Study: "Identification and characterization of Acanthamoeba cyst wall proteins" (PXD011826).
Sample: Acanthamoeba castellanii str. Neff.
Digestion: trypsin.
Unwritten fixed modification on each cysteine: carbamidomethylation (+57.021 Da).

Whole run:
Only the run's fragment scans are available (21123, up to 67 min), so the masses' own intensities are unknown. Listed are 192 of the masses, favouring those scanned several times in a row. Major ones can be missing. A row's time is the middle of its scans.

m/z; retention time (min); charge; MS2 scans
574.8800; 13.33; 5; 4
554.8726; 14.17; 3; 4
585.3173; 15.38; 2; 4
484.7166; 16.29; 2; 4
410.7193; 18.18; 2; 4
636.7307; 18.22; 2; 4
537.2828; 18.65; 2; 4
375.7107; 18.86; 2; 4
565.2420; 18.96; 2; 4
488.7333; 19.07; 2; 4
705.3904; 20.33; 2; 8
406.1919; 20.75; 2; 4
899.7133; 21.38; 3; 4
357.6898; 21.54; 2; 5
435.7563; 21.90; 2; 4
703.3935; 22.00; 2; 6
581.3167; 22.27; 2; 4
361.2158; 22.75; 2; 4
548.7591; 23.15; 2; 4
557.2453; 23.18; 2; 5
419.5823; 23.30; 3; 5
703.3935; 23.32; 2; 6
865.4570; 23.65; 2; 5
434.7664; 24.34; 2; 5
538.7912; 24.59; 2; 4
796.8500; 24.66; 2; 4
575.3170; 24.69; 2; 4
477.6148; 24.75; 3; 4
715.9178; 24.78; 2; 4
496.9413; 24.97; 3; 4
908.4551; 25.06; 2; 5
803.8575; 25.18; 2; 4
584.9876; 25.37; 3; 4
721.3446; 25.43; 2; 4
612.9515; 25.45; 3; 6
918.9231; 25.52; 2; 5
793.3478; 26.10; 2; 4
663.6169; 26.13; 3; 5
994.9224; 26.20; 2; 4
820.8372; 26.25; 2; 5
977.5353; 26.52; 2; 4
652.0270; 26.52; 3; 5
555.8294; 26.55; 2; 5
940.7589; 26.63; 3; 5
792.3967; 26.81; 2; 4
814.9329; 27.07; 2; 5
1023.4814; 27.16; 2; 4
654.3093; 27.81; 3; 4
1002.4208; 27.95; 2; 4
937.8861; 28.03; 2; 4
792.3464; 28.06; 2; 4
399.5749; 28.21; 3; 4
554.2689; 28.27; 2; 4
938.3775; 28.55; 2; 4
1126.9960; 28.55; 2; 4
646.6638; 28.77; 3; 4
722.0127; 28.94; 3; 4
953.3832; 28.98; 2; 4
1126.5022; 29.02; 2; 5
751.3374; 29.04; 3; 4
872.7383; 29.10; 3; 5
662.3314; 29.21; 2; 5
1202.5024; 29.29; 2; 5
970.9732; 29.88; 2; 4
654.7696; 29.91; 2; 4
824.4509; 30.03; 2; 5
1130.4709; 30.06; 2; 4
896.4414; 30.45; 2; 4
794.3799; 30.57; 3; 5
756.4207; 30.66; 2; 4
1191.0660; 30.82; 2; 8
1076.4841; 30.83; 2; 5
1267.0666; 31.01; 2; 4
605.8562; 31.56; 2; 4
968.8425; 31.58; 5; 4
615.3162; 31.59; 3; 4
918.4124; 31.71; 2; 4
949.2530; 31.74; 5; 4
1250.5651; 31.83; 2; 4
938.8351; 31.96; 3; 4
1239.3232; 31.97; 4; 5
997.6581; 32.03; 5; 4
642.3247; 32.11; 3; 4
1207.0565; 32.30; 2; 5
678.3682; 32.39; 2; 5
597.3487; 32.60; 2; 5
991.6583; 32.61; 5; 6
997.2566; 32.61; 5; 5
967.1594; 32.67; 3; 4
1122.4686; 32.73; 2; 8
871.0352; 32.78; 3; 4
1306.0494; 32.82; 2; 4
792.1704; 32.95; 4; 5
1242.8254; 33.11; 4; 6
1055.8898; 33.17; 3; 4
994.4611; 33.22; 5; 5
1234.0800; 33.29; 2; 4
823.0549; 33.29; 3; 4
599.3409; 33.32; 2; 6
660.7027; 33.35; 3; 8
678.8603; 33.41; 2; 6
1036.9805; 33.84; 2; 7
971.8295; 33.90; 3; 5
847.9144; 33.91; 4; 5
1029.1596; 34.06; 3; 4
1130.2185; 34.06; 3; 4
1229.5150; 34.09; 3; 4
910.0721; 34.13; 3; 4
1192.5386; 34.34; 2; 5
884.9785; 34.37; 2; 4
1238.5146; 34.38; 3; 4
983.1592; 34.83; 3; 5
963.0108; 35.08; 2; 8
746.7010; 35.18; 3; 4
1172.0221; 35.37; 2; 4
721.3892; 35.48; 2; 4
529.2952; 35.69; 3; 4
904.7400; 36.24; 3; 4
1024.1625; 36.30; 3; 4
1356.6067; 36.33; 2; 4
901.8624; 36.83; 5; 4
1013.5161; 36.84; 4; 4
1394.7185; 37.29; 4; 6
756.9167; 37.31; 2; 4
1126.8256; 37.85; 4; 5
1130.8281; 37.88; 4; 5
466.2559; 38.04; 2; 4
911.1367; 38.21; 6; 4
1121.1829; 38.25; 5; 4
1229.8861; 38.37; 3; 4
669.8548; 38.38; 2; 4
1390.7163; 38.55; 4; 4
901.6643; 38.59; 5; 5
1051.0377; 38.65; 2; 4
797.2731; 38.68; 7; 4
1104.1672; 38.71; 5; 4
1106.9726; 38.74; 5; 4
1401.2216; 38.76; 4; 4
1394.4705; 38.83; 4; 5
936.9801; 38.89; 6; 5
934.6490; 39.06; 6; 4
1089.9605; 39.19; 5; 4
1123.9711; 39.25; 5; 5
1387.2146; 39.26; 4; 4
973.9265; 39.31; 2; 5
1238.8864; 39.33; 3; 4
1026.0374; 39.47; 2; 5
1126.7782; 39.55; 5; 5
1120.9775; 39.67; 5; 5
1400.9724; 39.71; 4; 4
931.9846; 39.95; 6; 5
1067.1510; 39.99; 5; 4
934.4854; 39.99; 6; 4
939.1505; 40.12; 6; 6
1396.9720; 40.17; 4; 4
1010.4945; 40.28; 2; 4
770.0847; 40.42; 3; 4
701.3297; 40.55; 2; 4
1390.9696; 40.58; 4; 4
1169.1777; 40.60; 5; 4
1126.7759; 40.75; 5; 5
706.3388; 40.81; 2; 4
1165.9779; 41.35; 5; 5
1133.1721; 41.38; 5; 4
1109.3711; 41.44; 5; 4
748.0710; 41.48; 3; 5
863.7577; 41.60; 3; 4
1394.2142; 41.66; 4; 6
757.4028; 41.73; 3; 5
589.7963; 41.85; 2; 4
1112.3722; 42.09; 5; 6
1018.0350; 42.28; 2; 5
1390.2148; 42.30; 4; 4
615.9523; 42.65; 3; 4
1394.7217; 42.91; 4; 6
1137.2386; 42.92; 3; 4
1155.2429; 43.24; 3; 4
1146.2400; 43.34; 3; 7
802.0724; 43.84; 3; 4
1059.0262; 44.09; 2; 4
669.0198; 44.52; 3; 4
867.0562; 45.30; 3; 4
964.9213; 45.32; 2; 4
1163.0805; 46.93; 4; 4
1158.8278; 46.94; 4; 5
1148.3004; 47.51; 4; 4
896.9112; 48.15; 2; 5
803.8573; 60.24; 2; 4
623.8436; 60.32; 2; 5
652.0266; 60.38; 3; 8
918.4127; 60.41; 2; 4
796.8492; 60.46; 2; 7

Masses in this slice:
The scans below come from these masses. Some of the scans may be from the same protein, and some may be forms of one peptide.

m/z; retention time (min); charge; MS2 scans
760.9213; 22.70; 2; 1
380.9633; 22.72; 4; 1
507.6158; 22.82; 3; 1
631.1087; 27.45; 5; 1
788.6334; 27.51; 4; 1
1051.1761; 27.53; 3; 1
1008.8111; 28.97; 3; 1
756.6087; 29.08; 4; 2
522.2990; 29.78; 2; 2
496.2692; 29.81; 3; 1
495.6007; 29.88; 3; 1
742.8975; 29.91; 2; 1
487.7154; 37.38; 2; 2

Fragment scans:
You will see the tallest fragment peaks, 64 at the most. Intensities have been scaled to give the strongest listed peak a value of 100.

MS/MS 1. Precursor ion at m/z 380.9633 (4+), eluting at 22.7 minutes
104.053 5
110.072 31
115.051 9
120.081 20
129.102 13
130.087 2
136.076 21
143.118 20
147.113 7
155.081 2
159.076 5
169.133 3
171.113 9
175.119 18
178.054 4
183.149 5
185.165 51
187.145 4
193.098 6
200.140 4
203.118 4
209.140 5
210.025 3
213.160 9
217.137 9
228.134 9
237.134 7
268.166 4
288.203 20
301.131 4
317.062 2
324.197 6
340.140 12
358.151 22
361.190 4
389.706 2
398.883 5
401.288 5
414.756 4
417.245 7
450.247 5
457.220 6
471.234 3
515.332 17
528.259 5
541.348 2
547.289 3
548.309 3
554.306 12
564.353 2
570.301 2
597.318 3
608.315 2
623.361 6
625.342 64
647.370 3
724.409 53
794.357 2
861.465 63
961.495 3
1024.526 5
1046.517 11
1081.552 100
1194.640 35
Labelled peaks: 1081.552 y9 | 625.342 y5 | 861.465 y7 | 724.409 y6 | 185.165 int. IV-CO | 1194.640 y10 | 110.072 imm(H) | 358.151 int. GYH | 136.076 imm(Y) | 288.203 y2 | 143.118 int. GI-CO | 175.119 y1 | 554.306 y4 | 228.134 b3 | 213.160 int. IV | 171.113 int. GI | 115.051 b2 | 417.245 y3 | 237.134 int. HV | 457.220 int. GYHV | 209.140 int. HV-CO | 398.883 y10(3+) | 1024.526 y8 | 361.190 y9(3+) | 301.131 int. YH | 200.140 a3 | 471.234 int. IGYH | 608.315 y5-NH3
ID: GGIVIGYHVAHELR [confident, 99%]
From: Phosphoribosyltransferase domain-containing protein (ACA1_183300, L8HAD1)

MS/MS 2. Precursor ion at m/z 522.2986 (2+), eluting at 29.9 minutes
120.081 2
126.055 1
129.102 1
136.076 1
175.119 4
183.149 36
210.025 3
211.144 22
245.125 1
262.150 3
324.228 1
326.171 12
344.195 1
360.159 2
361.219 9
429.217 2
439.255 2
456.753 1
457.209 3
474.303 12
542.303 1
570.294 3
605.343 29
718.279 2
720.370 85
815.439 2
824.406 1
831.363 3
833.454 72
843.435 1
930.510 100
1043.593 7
Labelled peaks: 930.510 y8 | 720.370 y6 | 833.454 y7 | 183.149 a2 | 605.343 y5 | 211.144 b2 | 326.171 int. PLD | 474.303 y4 | 361.219 y3 | 1043.593 prec | 175.119 y1 | 457.209 int. PLDM | 262.150 y2 | 570.294 b5 | 439.255 b4 | 360.159 int. LDM | 815.439 y7-H2O | 245.125 y2-NH3 | 542.303 a5 | 324.228 b3 | 344.195 y3-NH3 | 456.753 y8-H2O(2+)
ID: LPLDMIVSR [confident, 99%]
From: Phosphoribosyltransferase domain-containing protein (ACA1_183300, L8HAD1)

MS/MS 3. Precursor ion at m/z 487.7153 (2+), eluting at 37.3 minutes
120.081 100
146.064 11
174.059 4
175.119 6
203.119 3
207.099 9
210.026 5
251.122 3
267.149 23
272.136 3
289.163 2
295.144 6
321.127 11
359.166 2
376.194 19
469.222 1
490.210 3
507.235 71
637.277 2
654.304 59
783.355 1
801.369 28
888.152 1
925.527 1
Labelled peaks: 120.081 imm(F) | 507.235 y4 | 654.304 y5 | 801.369 y6 | 267.149 int. FF-CO | 376.194 y3 | 321.127 b2 | 146.064 a1 | 295.144 int. FF | 175.119 y1 | 174.059 b1 | 490.210 y4-NH3 | 272.136 y2-NH3 | 637.277 y5-NH3 | 359.166 y3-NH3 | 289.163 y2 | 783.355 y6-H2O
ID: (ac)-MFFMSNR [confident, 99%]
From: Phosphoribosyltransferase domain-containing protein (ACA1_183300, L8HAD1)

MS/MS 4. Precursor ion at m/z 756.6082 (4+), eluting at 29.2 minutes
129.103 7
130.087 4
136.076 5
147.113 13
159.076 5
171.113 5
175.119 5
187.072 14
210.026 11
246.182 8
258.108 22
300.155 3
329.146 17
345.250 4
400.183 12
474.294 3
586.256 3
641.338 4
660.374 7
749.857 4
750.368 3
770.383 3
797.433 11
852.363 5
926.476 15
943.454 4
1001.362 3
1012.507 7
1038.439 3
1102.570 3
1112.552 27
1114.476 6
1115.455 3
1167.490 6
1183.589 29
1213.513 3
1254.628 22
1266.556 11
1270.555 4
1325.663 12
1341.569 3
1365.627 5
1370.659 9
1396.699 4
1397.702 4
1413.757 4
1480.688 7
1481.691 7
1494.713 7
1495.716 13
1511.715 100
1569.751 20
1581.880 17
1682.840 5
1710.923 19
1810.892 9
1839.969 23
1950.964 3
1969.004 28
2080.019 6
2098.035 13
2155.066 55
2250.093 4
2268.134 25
Labelled peaks: 1569.751 y14 | 1810.892 y17 | 1370.659 y12 | 1481.691 y13-NH3 | 1012.507 y8 | 1480.688 y13-H2O | 1114.476 b10 | 136.076 imm(Y) | 1682.840 y15 | 171.113 b2 | 175.119 y1 | 641.338 y5 | 1270.555 b12 | 749.857 y13(2+) | 770.383 y6
ID: IGCPGHEEYAVGALAQDGSVELEHDTLR [fairly confident, 90%]
From: Phosphoribosyltransferase domain-containing protein (ACA1_183300, L8HAD1)
Likely also present: DAAAAWEHWEVVK [z=2] - 147.113 y1 | 187.072 b2 | 246.182 y2 | 258.108 b3 | 329.146 b4 | 345.250 y3 | 400.183 b5 | 474.294 y4 | 660.374 y5 | 797.433 y6 | 852.363 b8 | 926.476 y7 | 1038.439 b9 | 1112.552 y8 | 1167.490 b10 | 1183.589 y9 | 1254.628 y10 | 1266.556 b11 | 1325.663 y11 | 1365.627 b12 | 1396.699 y12

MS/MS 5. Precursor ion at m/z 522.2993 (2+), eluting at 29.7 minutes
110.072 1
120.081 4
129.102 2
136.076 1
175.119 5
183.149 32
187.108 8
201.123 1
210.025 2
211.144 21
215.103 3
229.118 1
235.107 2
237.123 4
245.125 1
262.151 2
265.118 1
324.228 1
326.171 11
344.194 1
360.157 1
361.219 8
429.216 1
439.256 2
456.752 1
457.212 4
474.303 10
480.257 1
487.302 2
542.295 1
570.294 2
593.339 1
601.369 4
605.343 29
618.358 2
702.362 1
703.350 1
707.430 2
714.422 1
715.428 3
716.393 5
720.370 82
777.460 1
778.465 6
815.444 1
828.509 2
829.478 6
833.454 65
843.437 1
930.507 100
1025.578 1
Same precursor as scan 2 and at about the same time. The peaks in common include scan 2's y1, y2, y3, y4, y5, y6, y7 and y8.
Labelled peaks: 930.507 y8 | 720.370 y6 | 833.454 y7 | 183.149 a2 | 605.343 y5 | 211.144 b2 | 326.171 int. PLD | 474.303 y4 | 187.108 int. VS | 361.219 y3 | 175.119 y1 | 457.212 int. PLDM | 570.294 b5 | 439.256 b4 | 262.151 y2 | 245.125 y2-NH3 | 360.157 int. LDM | 702.362 y6-H2O | 815.444 y7-H2O | 324.228 b3 | 703.350 y6-NH3 | 229.118 int. LD | 344.194 y3-NH3 | 456.752 y8-H2O(2+) | 201.123 int. LD-CO
ID: LPLDMIVSR [confident, 99%]
From: Phosphoribosyltransferase domain-containing protein (ACA1_183300, L8HAD1)

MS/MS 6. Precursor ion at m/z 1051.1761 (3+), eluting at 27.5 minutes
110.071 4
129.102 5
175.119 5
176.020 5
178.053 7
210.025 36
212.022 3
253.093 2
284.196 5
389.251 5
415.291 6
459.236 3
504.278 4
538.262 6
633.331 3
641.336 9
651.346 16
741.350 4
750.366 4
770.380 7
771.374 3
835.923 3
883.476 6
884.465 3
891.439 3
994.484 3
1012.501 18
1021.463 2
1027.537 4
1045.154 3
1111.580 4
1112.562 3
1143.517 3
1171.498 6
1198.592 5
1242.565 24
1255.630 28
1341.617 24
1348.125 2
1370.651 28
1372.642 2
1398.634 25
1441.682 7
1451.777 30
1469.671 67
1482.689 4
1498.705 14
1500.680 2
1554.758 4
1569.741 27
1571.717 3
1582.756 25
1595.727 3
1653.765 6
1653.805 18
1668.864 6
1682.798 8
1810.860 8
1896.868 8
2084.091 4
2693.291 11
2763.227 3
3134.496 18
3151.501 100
Against scan 4, the neutral mass is about 128.10 Da heavier. The peaks in common include scan 4's y1, y5, y6, y8, y12, y14 and y17. Moved by the same mass: scan 4's b10 to 1242.565 (b11 here), b12 to 1398.634 (b13 here).
Labelled peaks: 3151.501 prec | 1469.671 b14 | 1255.630 y11 | 1370.651 y12 | 1569.741 y14 | 1582.756 b15 | 1398.634 b13 | 1341.617 b12 | 1242.565 b11 | 1653.805 b16 | 1012.501 y8 | 1498.705 y13 | 2693.291 y25 | 641.336 y5 | 1896.868 b18 | 1682.798 y15 | 1810.860 y17 | 770.380 y6 | 1441.682 a14 | 1171.498 b10 | 883.476 y7 | 175.119 y1 | 1198.592 y10 | 389.251 y3 | 741.350 y13-NH3(2+) | 504.278 y4 | 1111.580 y9 | 750.366 b7 | 1554.758 a15 | 110.071 imm(H) | 459.236 b4 | 891.439 b17(2+) | 1045.154 prec-H2O(3+) | 994.484 y8-H2O | 1143.517 a10 | 2763.227 b26 | 253.093 int. HD
ID: KIGCPGHEEYAVGALAQDGSVELEHDTLR [confident, 99%]
From: Phosphoribosyltransferase domain-containing protein (ACA1_183300, L8HAD1)

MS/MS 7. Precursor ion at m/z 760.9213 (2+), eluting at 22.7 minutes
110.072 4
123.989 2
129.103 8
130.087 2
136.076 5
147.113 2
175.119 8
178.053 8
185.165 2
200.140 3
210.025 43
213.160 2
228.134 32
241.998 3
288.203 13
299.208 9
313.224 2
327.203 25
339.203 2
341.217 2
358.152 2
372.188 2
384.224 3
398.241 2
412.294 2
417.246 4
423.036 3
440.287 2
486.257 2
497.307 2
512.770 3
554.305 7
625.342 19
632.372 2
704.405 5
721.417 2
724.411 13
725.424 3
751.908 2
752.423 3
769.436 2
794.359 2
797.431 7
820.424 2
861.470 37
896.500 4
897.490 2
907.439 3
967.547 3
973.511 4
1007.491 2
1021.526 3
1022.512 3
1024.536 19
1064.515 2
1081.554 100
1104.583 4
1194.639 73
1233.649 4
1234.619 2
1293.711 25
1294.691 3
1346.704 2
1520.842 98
The same neutral mass as scan 1, in a different charge state and at about the same time. The peaks in common include scan 1's y3, y4, y5, y6, y7, y8, y9 and y10.
Labelled peaks: 1081.554 y9 | 1520.842 prec | 1194.639 y10 | 861.470 y7 | 228.134 b3 | 1293.711 y11 | 327.203 b4 | 1024.536 y8 | 625.342 y5 | 724.411 y6 | 288.203 y2 | 299.208 a4 | 175.119 y1 | 554.305 y4 | 797.431 b8 | 136.076 imm(Y) | 896.500 b9 | 110.072 imm(H) | 417.246 y3 | 1233.649 b12 | 512.770 y8(2+) | 200.140 a3 | 751.908 prec-H2O(2+) | 412.294 a5 | 358.152 int. GYH | 497.307 b6 | 440.287 b5 | 213.160 int. IV | 185.165 int. IV-CO | 769.436 a8
ID: GGIVIGYHVAHELR [confident, 99%]
From: Phosphoribosyltransferase domain-containing protein (ACA1_183300, L8HAD1)

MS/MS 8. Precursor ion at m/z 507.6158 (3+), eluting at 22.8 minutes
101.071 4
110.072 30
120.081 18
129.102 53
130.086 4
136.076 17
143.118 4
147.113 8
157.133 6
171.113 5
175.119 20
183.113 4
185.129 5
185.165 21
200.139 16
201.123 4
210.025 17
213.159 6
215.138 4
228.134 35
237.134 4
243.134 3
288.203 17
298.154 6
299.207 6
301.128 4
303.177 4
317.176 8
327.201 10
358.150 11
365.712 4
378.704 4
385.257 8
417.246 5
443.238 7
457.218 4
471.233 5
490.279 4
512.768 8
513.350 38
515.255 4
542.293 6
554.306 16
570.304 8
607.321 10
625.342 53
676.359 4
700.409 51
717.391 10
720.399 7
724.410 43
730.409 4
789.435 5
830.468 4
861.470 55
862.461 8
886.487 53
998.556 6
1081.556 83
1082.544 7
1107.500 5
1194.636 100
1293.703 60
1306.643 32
Same neutral mass as scan 1, in a different charge state and at about the same time. Shared peaks include scan 1's y2, y3, y4, y5, y6, y7, y9 and y10.
Labelled peaks: 1194.636 y10 | 1081.556 y9 | 1293.703 y11 | 861.470 y7 | 625.342 y5 | 724.410 y6 | 228.134 b3 | 110.072 imm(H) | 185.165 int. IV-CO | 175.119 y1 | 288.203 y2 | 136.076 imm(Y) | 200.139 a3 | 554.306 y4 | 358.150 int. GYH | 327.201 b4 | 512.768 y8(2+) | 299.207 a4 | 213.159 int. IV | 471.233 int. IGYH | 417.246 y3 | 171.113 int. GI | 215.138 int. EL-CO | 143.118 int. GI-CO | 457.218 int. GYHV | 237.134 int. HV | 301.128 int. YH | 243.134 int. EL
ID: GGIVIGYHVAHELR [confident, 99%]
From: Phosphoribosyltransferase domain-containing protein (ACA1_183300, L8HAD1)

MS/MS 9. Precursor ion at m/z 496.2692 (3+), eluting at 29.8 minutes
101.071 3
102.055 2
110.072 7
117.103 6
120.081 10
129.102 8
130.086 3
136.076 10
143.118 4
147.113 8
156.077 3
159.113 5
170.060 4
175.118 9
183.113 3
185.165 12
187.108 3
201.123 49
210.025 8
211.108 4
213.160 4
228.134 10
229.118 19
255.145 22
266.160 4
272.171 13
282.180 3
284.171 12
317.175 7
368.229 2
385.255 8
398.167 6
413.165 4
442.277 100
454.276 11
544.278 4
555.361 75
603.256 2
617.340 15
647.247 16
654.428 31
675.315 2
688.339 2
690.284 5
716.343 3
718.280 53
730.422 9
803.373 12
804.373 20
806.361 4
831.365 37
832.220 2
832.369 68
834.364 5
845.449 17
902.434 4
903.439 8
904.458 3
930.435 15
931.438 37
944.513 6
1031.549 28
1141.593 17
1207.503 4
Labelled peaks: 442.277 y4 | 555.361 y5 | 832.369 b7 iso1 | 718.280 b6 | 931.438 b8 iso1 | 831.365 b7 | 654.428 y6 | 255.145 y2-NH3 | 804.373 a7 iso1 | 647.247 b5 | 930.435 b8 | 272.171 y2 | 185.165 int. IV-CO | 803.373 a7 | 175.118 y1 | 903.439 a8 iso1 | 385.255 y3 | 690.284 a6 | 213.160 int. IV | 902.434 a8 | 102.055 imm(E) | 368.229 y3-NH3
ID: DMRDEAIVLGLPR via the M+2 peak [confident, 99%]
From: Phosphoribosyltransferase domain-containing protein (ACA1_183300, L8HAD1)

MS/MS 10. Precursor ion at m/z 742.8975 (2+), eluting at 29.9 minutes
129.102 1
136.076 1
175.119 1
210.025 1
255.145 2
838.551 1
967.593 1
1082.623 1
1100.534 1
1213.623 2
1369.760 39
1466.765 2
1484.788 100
Labelled peaks: 1484.788 prec | 1369.760 y12 | 1213.623 b11 | 255.145 y2-NH3 | 838.551 y8 | 1082.623 y10 | 1100.534 b10 | 967.593 y9 | 175.119 y1
ID: DMRDEAIVLGLPR [confident, 99%]
From: Phosphoribosyltransferase domain-containing protein (ACA1_183300, L8HAD1)

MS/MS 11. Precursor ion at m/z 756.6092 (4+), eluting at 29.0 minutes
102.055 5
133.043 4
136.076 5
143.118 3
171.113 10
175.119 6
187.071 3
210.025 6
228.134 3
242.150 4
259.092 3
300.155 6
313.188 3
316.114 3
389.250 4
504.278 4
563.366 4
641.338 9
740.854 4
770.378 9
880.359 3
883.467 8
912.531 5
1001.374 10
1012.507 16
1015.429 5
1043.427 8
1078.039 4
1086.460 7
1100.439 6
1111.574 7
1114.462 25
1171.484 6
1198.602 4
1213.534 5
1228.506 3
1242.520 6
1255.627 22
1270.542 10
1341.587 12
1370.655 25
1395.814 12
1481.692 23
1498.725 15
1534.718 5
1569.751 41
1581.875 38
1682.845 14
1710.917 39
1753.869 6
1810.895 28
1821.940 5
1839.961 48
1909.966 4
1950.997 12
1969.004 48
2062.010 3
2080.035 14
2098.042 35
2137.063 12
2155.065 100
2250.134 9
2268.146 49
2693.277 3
Same precursor as scan 4 and at about the same time. Recurring here: scan 4's y1, y5, y6, y8, y12, y14, y15 and y17.
Labelled peaks: 1569.751 y14 | 1810.895 y17 | 1114.462 b10 | 1370.655 y12 | 1481.692 y13-NH3 | 1255.627 y11 | 1012.507 y8 | 1498.725 y13 | 1682.845 y15 | 1341.587 b13 | 1270.542 b12 | 171.113 b2 | 641.338 y5 | 770.378 y6 | 883.467 y7 | 1043.427 b9 | 1111.574 y9 | 175.119 y1 | 1753.869 y16 | 1213.534 b11 | 136.076 imm(Y) | 102.055 imm(E) | 1015.429 a9 | 389.250 y3 | 740.854 y13-H2O(2+) | 1909.966 y18 | 504.278 y4 | 242.150 int. GAL | 1198.602 y10 | 133.043 imm(C(cam)) | 143.118 a2 | 880.359 b8 | 313.188 int. LAQ | 228.134 int. AVG | 2693.277 y25
ID: IGCPGHEEYAVGALAQDGSVELEHDTLR [confident, 99%]
From: Phosphoribosyltransferase domain-containing protein (ACA1_183300, L8HAD1)

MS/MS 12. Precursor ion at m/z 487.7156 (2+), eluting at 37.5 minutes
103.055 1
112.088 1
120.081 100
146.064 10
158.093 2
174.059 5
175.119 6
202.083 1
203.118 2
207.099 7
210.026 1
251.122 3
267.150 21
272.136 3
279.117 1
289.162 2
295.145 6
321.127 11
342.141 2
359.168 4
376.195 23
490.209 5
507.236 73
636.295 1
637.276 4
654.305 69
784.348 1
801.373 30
The same precursor as scan 3 and at about the same time. Shared peaks include that scan's b1, b2, y1, y2, y3, y4, y5 and y6.
Labelled peaks: 120.081 imm(F) | 507.236 y4 | 654.305 y5 | 801.373 y6 | 376.195 y3 | 267.150 int. FF-CO | 321.127 b2 | 146.064 a1 | 295.145 int. FF | 175.119 y1 | 174.059 b1 | 490.209 y4-NH3 | 359.168 y3-NH3 | 637.276 y5-NH3 | 251.122 int. FM-CO | 272.136 y2-NH3 | 289.162 y2 | 158.093 y1-NH3 | 784.348 y6-NH3 | 636.295 y5-H2O | 279.117 int. FM | 202.083 int. SN | 112.088 imm(R-NH3)
ID: (ac)-MFFMSNR [confident, 99%]
From: Phosphoribosyltransferase domain-containing protein (ACA1_183300, L8HAD1)

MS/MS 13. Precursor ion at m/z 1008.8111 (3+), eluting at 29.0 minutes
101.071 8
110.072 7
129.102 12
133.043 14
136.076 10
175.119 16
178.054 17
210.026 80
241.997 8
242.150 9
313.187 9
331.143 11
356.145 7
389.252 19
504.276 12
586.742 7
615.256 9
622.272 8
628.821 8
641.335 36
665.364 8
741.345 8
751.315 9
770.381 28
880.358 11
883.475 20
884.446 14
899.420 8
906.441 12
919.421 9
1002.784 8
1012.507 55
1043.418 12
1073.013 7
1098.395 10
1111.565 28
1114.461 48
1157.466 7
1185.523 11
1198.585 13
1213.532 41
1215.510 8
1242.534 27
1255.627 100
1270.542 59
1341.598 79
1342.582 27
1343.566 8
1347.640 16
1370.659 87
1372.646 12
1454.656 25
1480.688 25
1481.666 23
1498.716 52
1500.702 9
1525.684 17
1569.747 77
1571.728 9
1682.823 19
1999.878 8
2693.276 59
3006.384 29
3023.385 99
Labelled peaks: 1255.627 y11 | 1370.659 y12 | 1341.598 b13 | 1569.747 y14 | 2693.276 y25 | 1270.542 b12 | 1012.507 y8 | 1498.716 y13 | 1114.461 b10 | 1213.532 b11 | 641.335 y5 | 770.381 y6 | 1111.565 y9 | 1480.688 y13-H2O | 1454.656 b14 | 1481.666 y13-NH3 | 883.475 y7 | 389.252 y3 | 1682.823 y15 | 1525.684 b15 | 175.119 y1 | 133.043 imm(C(cam)) | 1198.585 y10 | 1043.418 b9 | 504.276 y4 | 331.143 b3 | 880.358 b8 | 136.076 imm(Y) | 242.150 int. GAL | 313.187 int. LAQ | 751.315 b7 | 1002.784 prec-NH3(3+) | 622.272 b6 | 101.071 imm(Q) | 741.345 y13-NH3(2+) | 110.072 imm(H)
ID: IGCPGHEEYAVGALAQDGSVELEHDTLR via the M+1 peak [confident, 99%]
From: Phosphoribosyltransferase domain-containing protein (ACA1_183300, L8HAD1)

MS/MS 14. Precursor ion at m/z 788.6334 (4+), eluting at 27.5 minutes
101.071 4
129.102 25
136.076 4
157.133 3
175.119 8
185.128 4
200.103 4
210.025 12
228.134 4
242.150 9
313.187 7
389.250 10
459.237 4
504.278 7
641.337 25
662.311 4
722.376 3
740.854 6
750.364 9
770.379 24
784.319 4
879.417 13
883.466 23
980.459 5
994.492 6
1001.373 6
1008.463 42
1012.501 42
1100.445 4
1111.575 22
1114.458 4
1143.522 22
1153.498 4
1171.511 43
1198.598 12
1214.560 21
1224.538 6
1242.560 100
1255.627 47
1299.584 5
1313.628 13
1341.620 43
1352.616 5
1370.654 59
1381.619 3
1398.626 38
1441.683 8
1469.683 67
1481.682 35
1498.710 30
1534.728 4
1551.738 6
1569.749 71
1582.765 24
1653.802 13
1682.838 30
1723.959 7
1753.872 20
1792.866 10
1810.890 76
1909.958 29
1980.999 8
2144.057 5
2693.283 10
The same neutral mass as scan 6, at another charge and at about the same time. Shared peaks include that scan's y9, y10, y11, y12, y13, y14, y17 and y25.
Labelled peaks: 1242.560 b11 | 1810.890 y17 | 1569.749 y14 | 1469.683 b14 | 1370.654 y12 | 1255.627 y11 | 1171.511 b10 | 1341.620 b12 | 1012.501 y8 | 1008.463 b9 | 1481.682 y13-NH3 | 1498.710 y13 | 1682.838 y15 | 1909.958 y18 | 641.337 y5 | 770.379 y6 | 1582.765 b15 | 883.466 y7 | 1111.575 y9 | 1143.522 a10 | 1214.560 a11 | 1753.872 y16 | 1653.802 b16 | 1313.628 a12 | 879.417 b8 | 1198.598 y10 | 389.250 y3 | 1792.866 y17-H2O | 2693.283 y25 | 750.364 b7 | 242.150 int. GAL | 1441.683 a14 | 1980.999 y19 | 175.119 y1 | 313.187 int. LAQ | 504.278 y4 | 1551.738 y14-H2O | 1224.538 b11-H2O | 740.854 y13-H2O(2+) | 994.492 y8-H2O | 2144.057 y20 | 980.459 a9 | 136.076 imm(Y) | 185.128 int. AL | 228.134 int. AVG | 200.103 int. AQ | 1153.498 b10-H2O | 101.071 imm(Q) | 459.237 b4 | 662.311 b12-H2O(2+) | 722.376 a7 | 157.133 int. AL-CO | 1381.619 b13-NH3
ID: KIGCPGHEEYAVGALAQDGSVELEHDTLR [confident, 99%]
From: Phosphoribosyltransferase domain-containing protein (ACA1_183300, L8HAD1)

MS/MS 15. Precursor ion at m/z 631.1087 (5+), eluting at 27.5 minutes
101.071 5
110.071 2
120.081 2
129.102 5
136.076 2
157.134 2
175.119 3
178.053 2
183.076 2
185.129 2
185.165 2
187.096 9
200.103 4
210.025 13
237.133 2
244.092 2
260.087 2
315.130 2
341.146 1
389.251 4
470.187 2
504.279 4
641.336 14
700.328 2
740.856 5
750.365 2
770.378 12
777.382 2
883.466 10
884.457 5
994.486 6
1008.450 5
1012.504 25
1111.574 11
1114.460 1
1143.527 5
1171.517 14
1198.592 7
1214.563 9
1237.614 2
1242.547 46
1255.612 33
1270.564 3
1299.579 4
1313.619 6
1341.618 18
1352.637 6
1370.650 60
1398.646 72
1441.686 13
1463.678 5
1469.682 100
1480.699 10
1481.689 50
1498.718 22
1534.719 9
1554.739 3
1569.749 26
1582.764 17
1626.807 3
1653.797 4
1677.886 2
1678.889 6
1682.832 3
The same neutral mass as scan 6, at another charge and at about the same time. Shared peaks include scan 6's y8, y9, y10, y11, y12, y13, y14 and y15.
Labelled peaks: 1469.682 b14 | 1398.646 b13 | 1370.650 y12 | 1481.689 y13-NH3 | 1242.547 b11 | 1255.612 y11 | 1569.749 y14 | 1012.504 y8 | 1498.718 y13 | 1341.618 b12 | 1582.764 b15 | 641.336 y5 | 1171.517 b10 | 1441.686 a14 | 770.378 y6 | 1111.574 y9 | 883.466 y7 | 1480.699 y13-H2O | 1214.563 a11 | 1198.592 y10 | 994.486 y8-H2O | 1352.637 y12-H2O | 740.856 y13-H2O(2+) | 101.071 imm(Q) | 1008.450 b9 | 1143.527 a10 | 389.251 y3 | 1653.797 b16 | 200.103 int. AQ | 504.279 y4 | 1682.832 y15 | 175.119 y1 | 1237.614 y11-H2O | 244.092 int. QD | 136.076 imm(Y) | 185.129 int. AL | 750.365 b7 | 260.087 int. DGS | 110.071 imm(H) | 157.134 int. AL-CO | 315.130 int. AQD
ID: KIGCPGHEEYAVGALAQDGSVELEHDTLR [confident, 99%]
From: Phosphoribosyltransferase domain-containing protein (ACA1_183300, L8HAD1)

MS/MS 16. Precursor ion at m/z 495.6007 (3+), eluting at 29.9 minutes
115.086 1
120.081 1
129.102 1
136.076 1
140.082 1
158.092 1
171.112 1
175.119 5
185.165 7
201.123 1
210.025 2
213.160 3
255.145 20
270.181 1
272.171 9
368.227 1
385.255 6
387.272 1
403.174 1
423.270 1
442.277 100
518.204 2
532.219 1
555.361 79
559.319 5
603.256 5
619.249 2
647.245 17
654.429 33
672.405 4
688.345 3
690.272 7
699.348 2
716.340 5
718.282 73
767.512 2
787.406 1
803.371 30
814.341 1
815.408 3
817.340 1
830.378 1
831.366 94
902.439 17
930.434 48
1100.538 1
Labelled peaks: 442.277 y4 | 831.366 b7 | 555.361 y5 | 718.282 b6 | 930.434 b8 | 654.429 y6 | 803.371 a7 | 255.145 y2-NH3 | 647.245 b5 | 902.439 a8 | 272.171 y2 | 185.165 int. IV-CO | 385.255 y3 | 175.119 y1 | 213.160 int. IV | 619.249 a5 | 767.512 y7 | 518.204 b4 | 158.092 y1-NH3 | 1100.538 b10 | 171.112 int. LG | 403.174 b3 | 532.219 int. MRDE | 270.181 int. VLG | 368.227 y3-NH3 | 814.341 b7-NH3
ID: DMRDEAIVLGLPR [confident, 99%]
From: Phosphoribosyltransferase domain-containing protein (ACA1_183300, L8HAD1)

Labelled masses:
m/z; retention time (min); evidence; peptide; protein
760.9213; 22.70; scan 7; GGIVIGYHVAHELR; Phosphoribosyltransferase domain-containing protein (L8HAD1)
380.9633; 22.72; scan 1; GGIVIGYHVAHELR; Phosphoribosyltransferase domain-containing protein (L8HAD1)
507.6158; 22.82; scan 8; GGIVIGYHVAHELR; Phosphoribosyltransferase domain-containing protein (L8HAD1)
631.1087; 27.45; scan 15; KIGCPGHEEYAVGALAQDGSVELEHDTLR; Phosphoribosyltransferase domain-containing protein (L8HAD1)
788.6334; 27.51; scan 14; KIGCPGHEEYAVGALAQDGSVELEHDTLR; Phosphoribosyltransferase domain-containing protein (L8HAD1)
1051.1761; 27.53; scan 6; KIGCPGHEEYAVGALAQDGSVELEHDTLR; Phosphoribosyltransferase domain-containing protein (L8HAD1)
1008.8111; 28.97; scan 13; IGCPGHEEYAVGALAQDGSVELEHDTLR via the M+1 peak; Phosphoribosyltransferase domain-containing protein (L8HAD1)
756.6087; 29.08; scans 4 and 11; IGCPGHEEYAVGALAQDGSVELEHDTLR; Phosphoribosyltransferase domain-containing protein (L8HAD1)
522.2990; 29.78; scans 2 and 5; LPLDMIVSR; Phosphoribosyltransferase domain-containing protein (L8HAD1)
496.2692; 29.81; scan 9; DMRDEAIVLGLPR via the M+2 peak; Phosphoribosyltransferase domain-containing protein (L8HAD1)
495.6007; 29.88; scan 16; DMRDEAIVLGLPR; Phosphoribosyltransferase domain-containing protein (L8HAD1)
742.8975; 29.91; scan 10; DMRDEAIVLGLPR; Phosphoribosyltransferase domain-containing protein (L8HAD1)
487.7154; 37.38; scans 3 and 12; (ac)-MFFMSNR; Phosphoribosyltransferase domain-containing protein (L8HAD1)

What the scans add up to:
- Scans 1, 2, 3, 4, 5, 6, 7, 8, 9, 10, 11, 12, 13, 14, 15 and 16: 6 peptides of Phosphoribosyltransferase domain-containing protein (ACA1_183300, L8HAD1). These scans cover residues 1-7 and 28-92 of its 246 residues.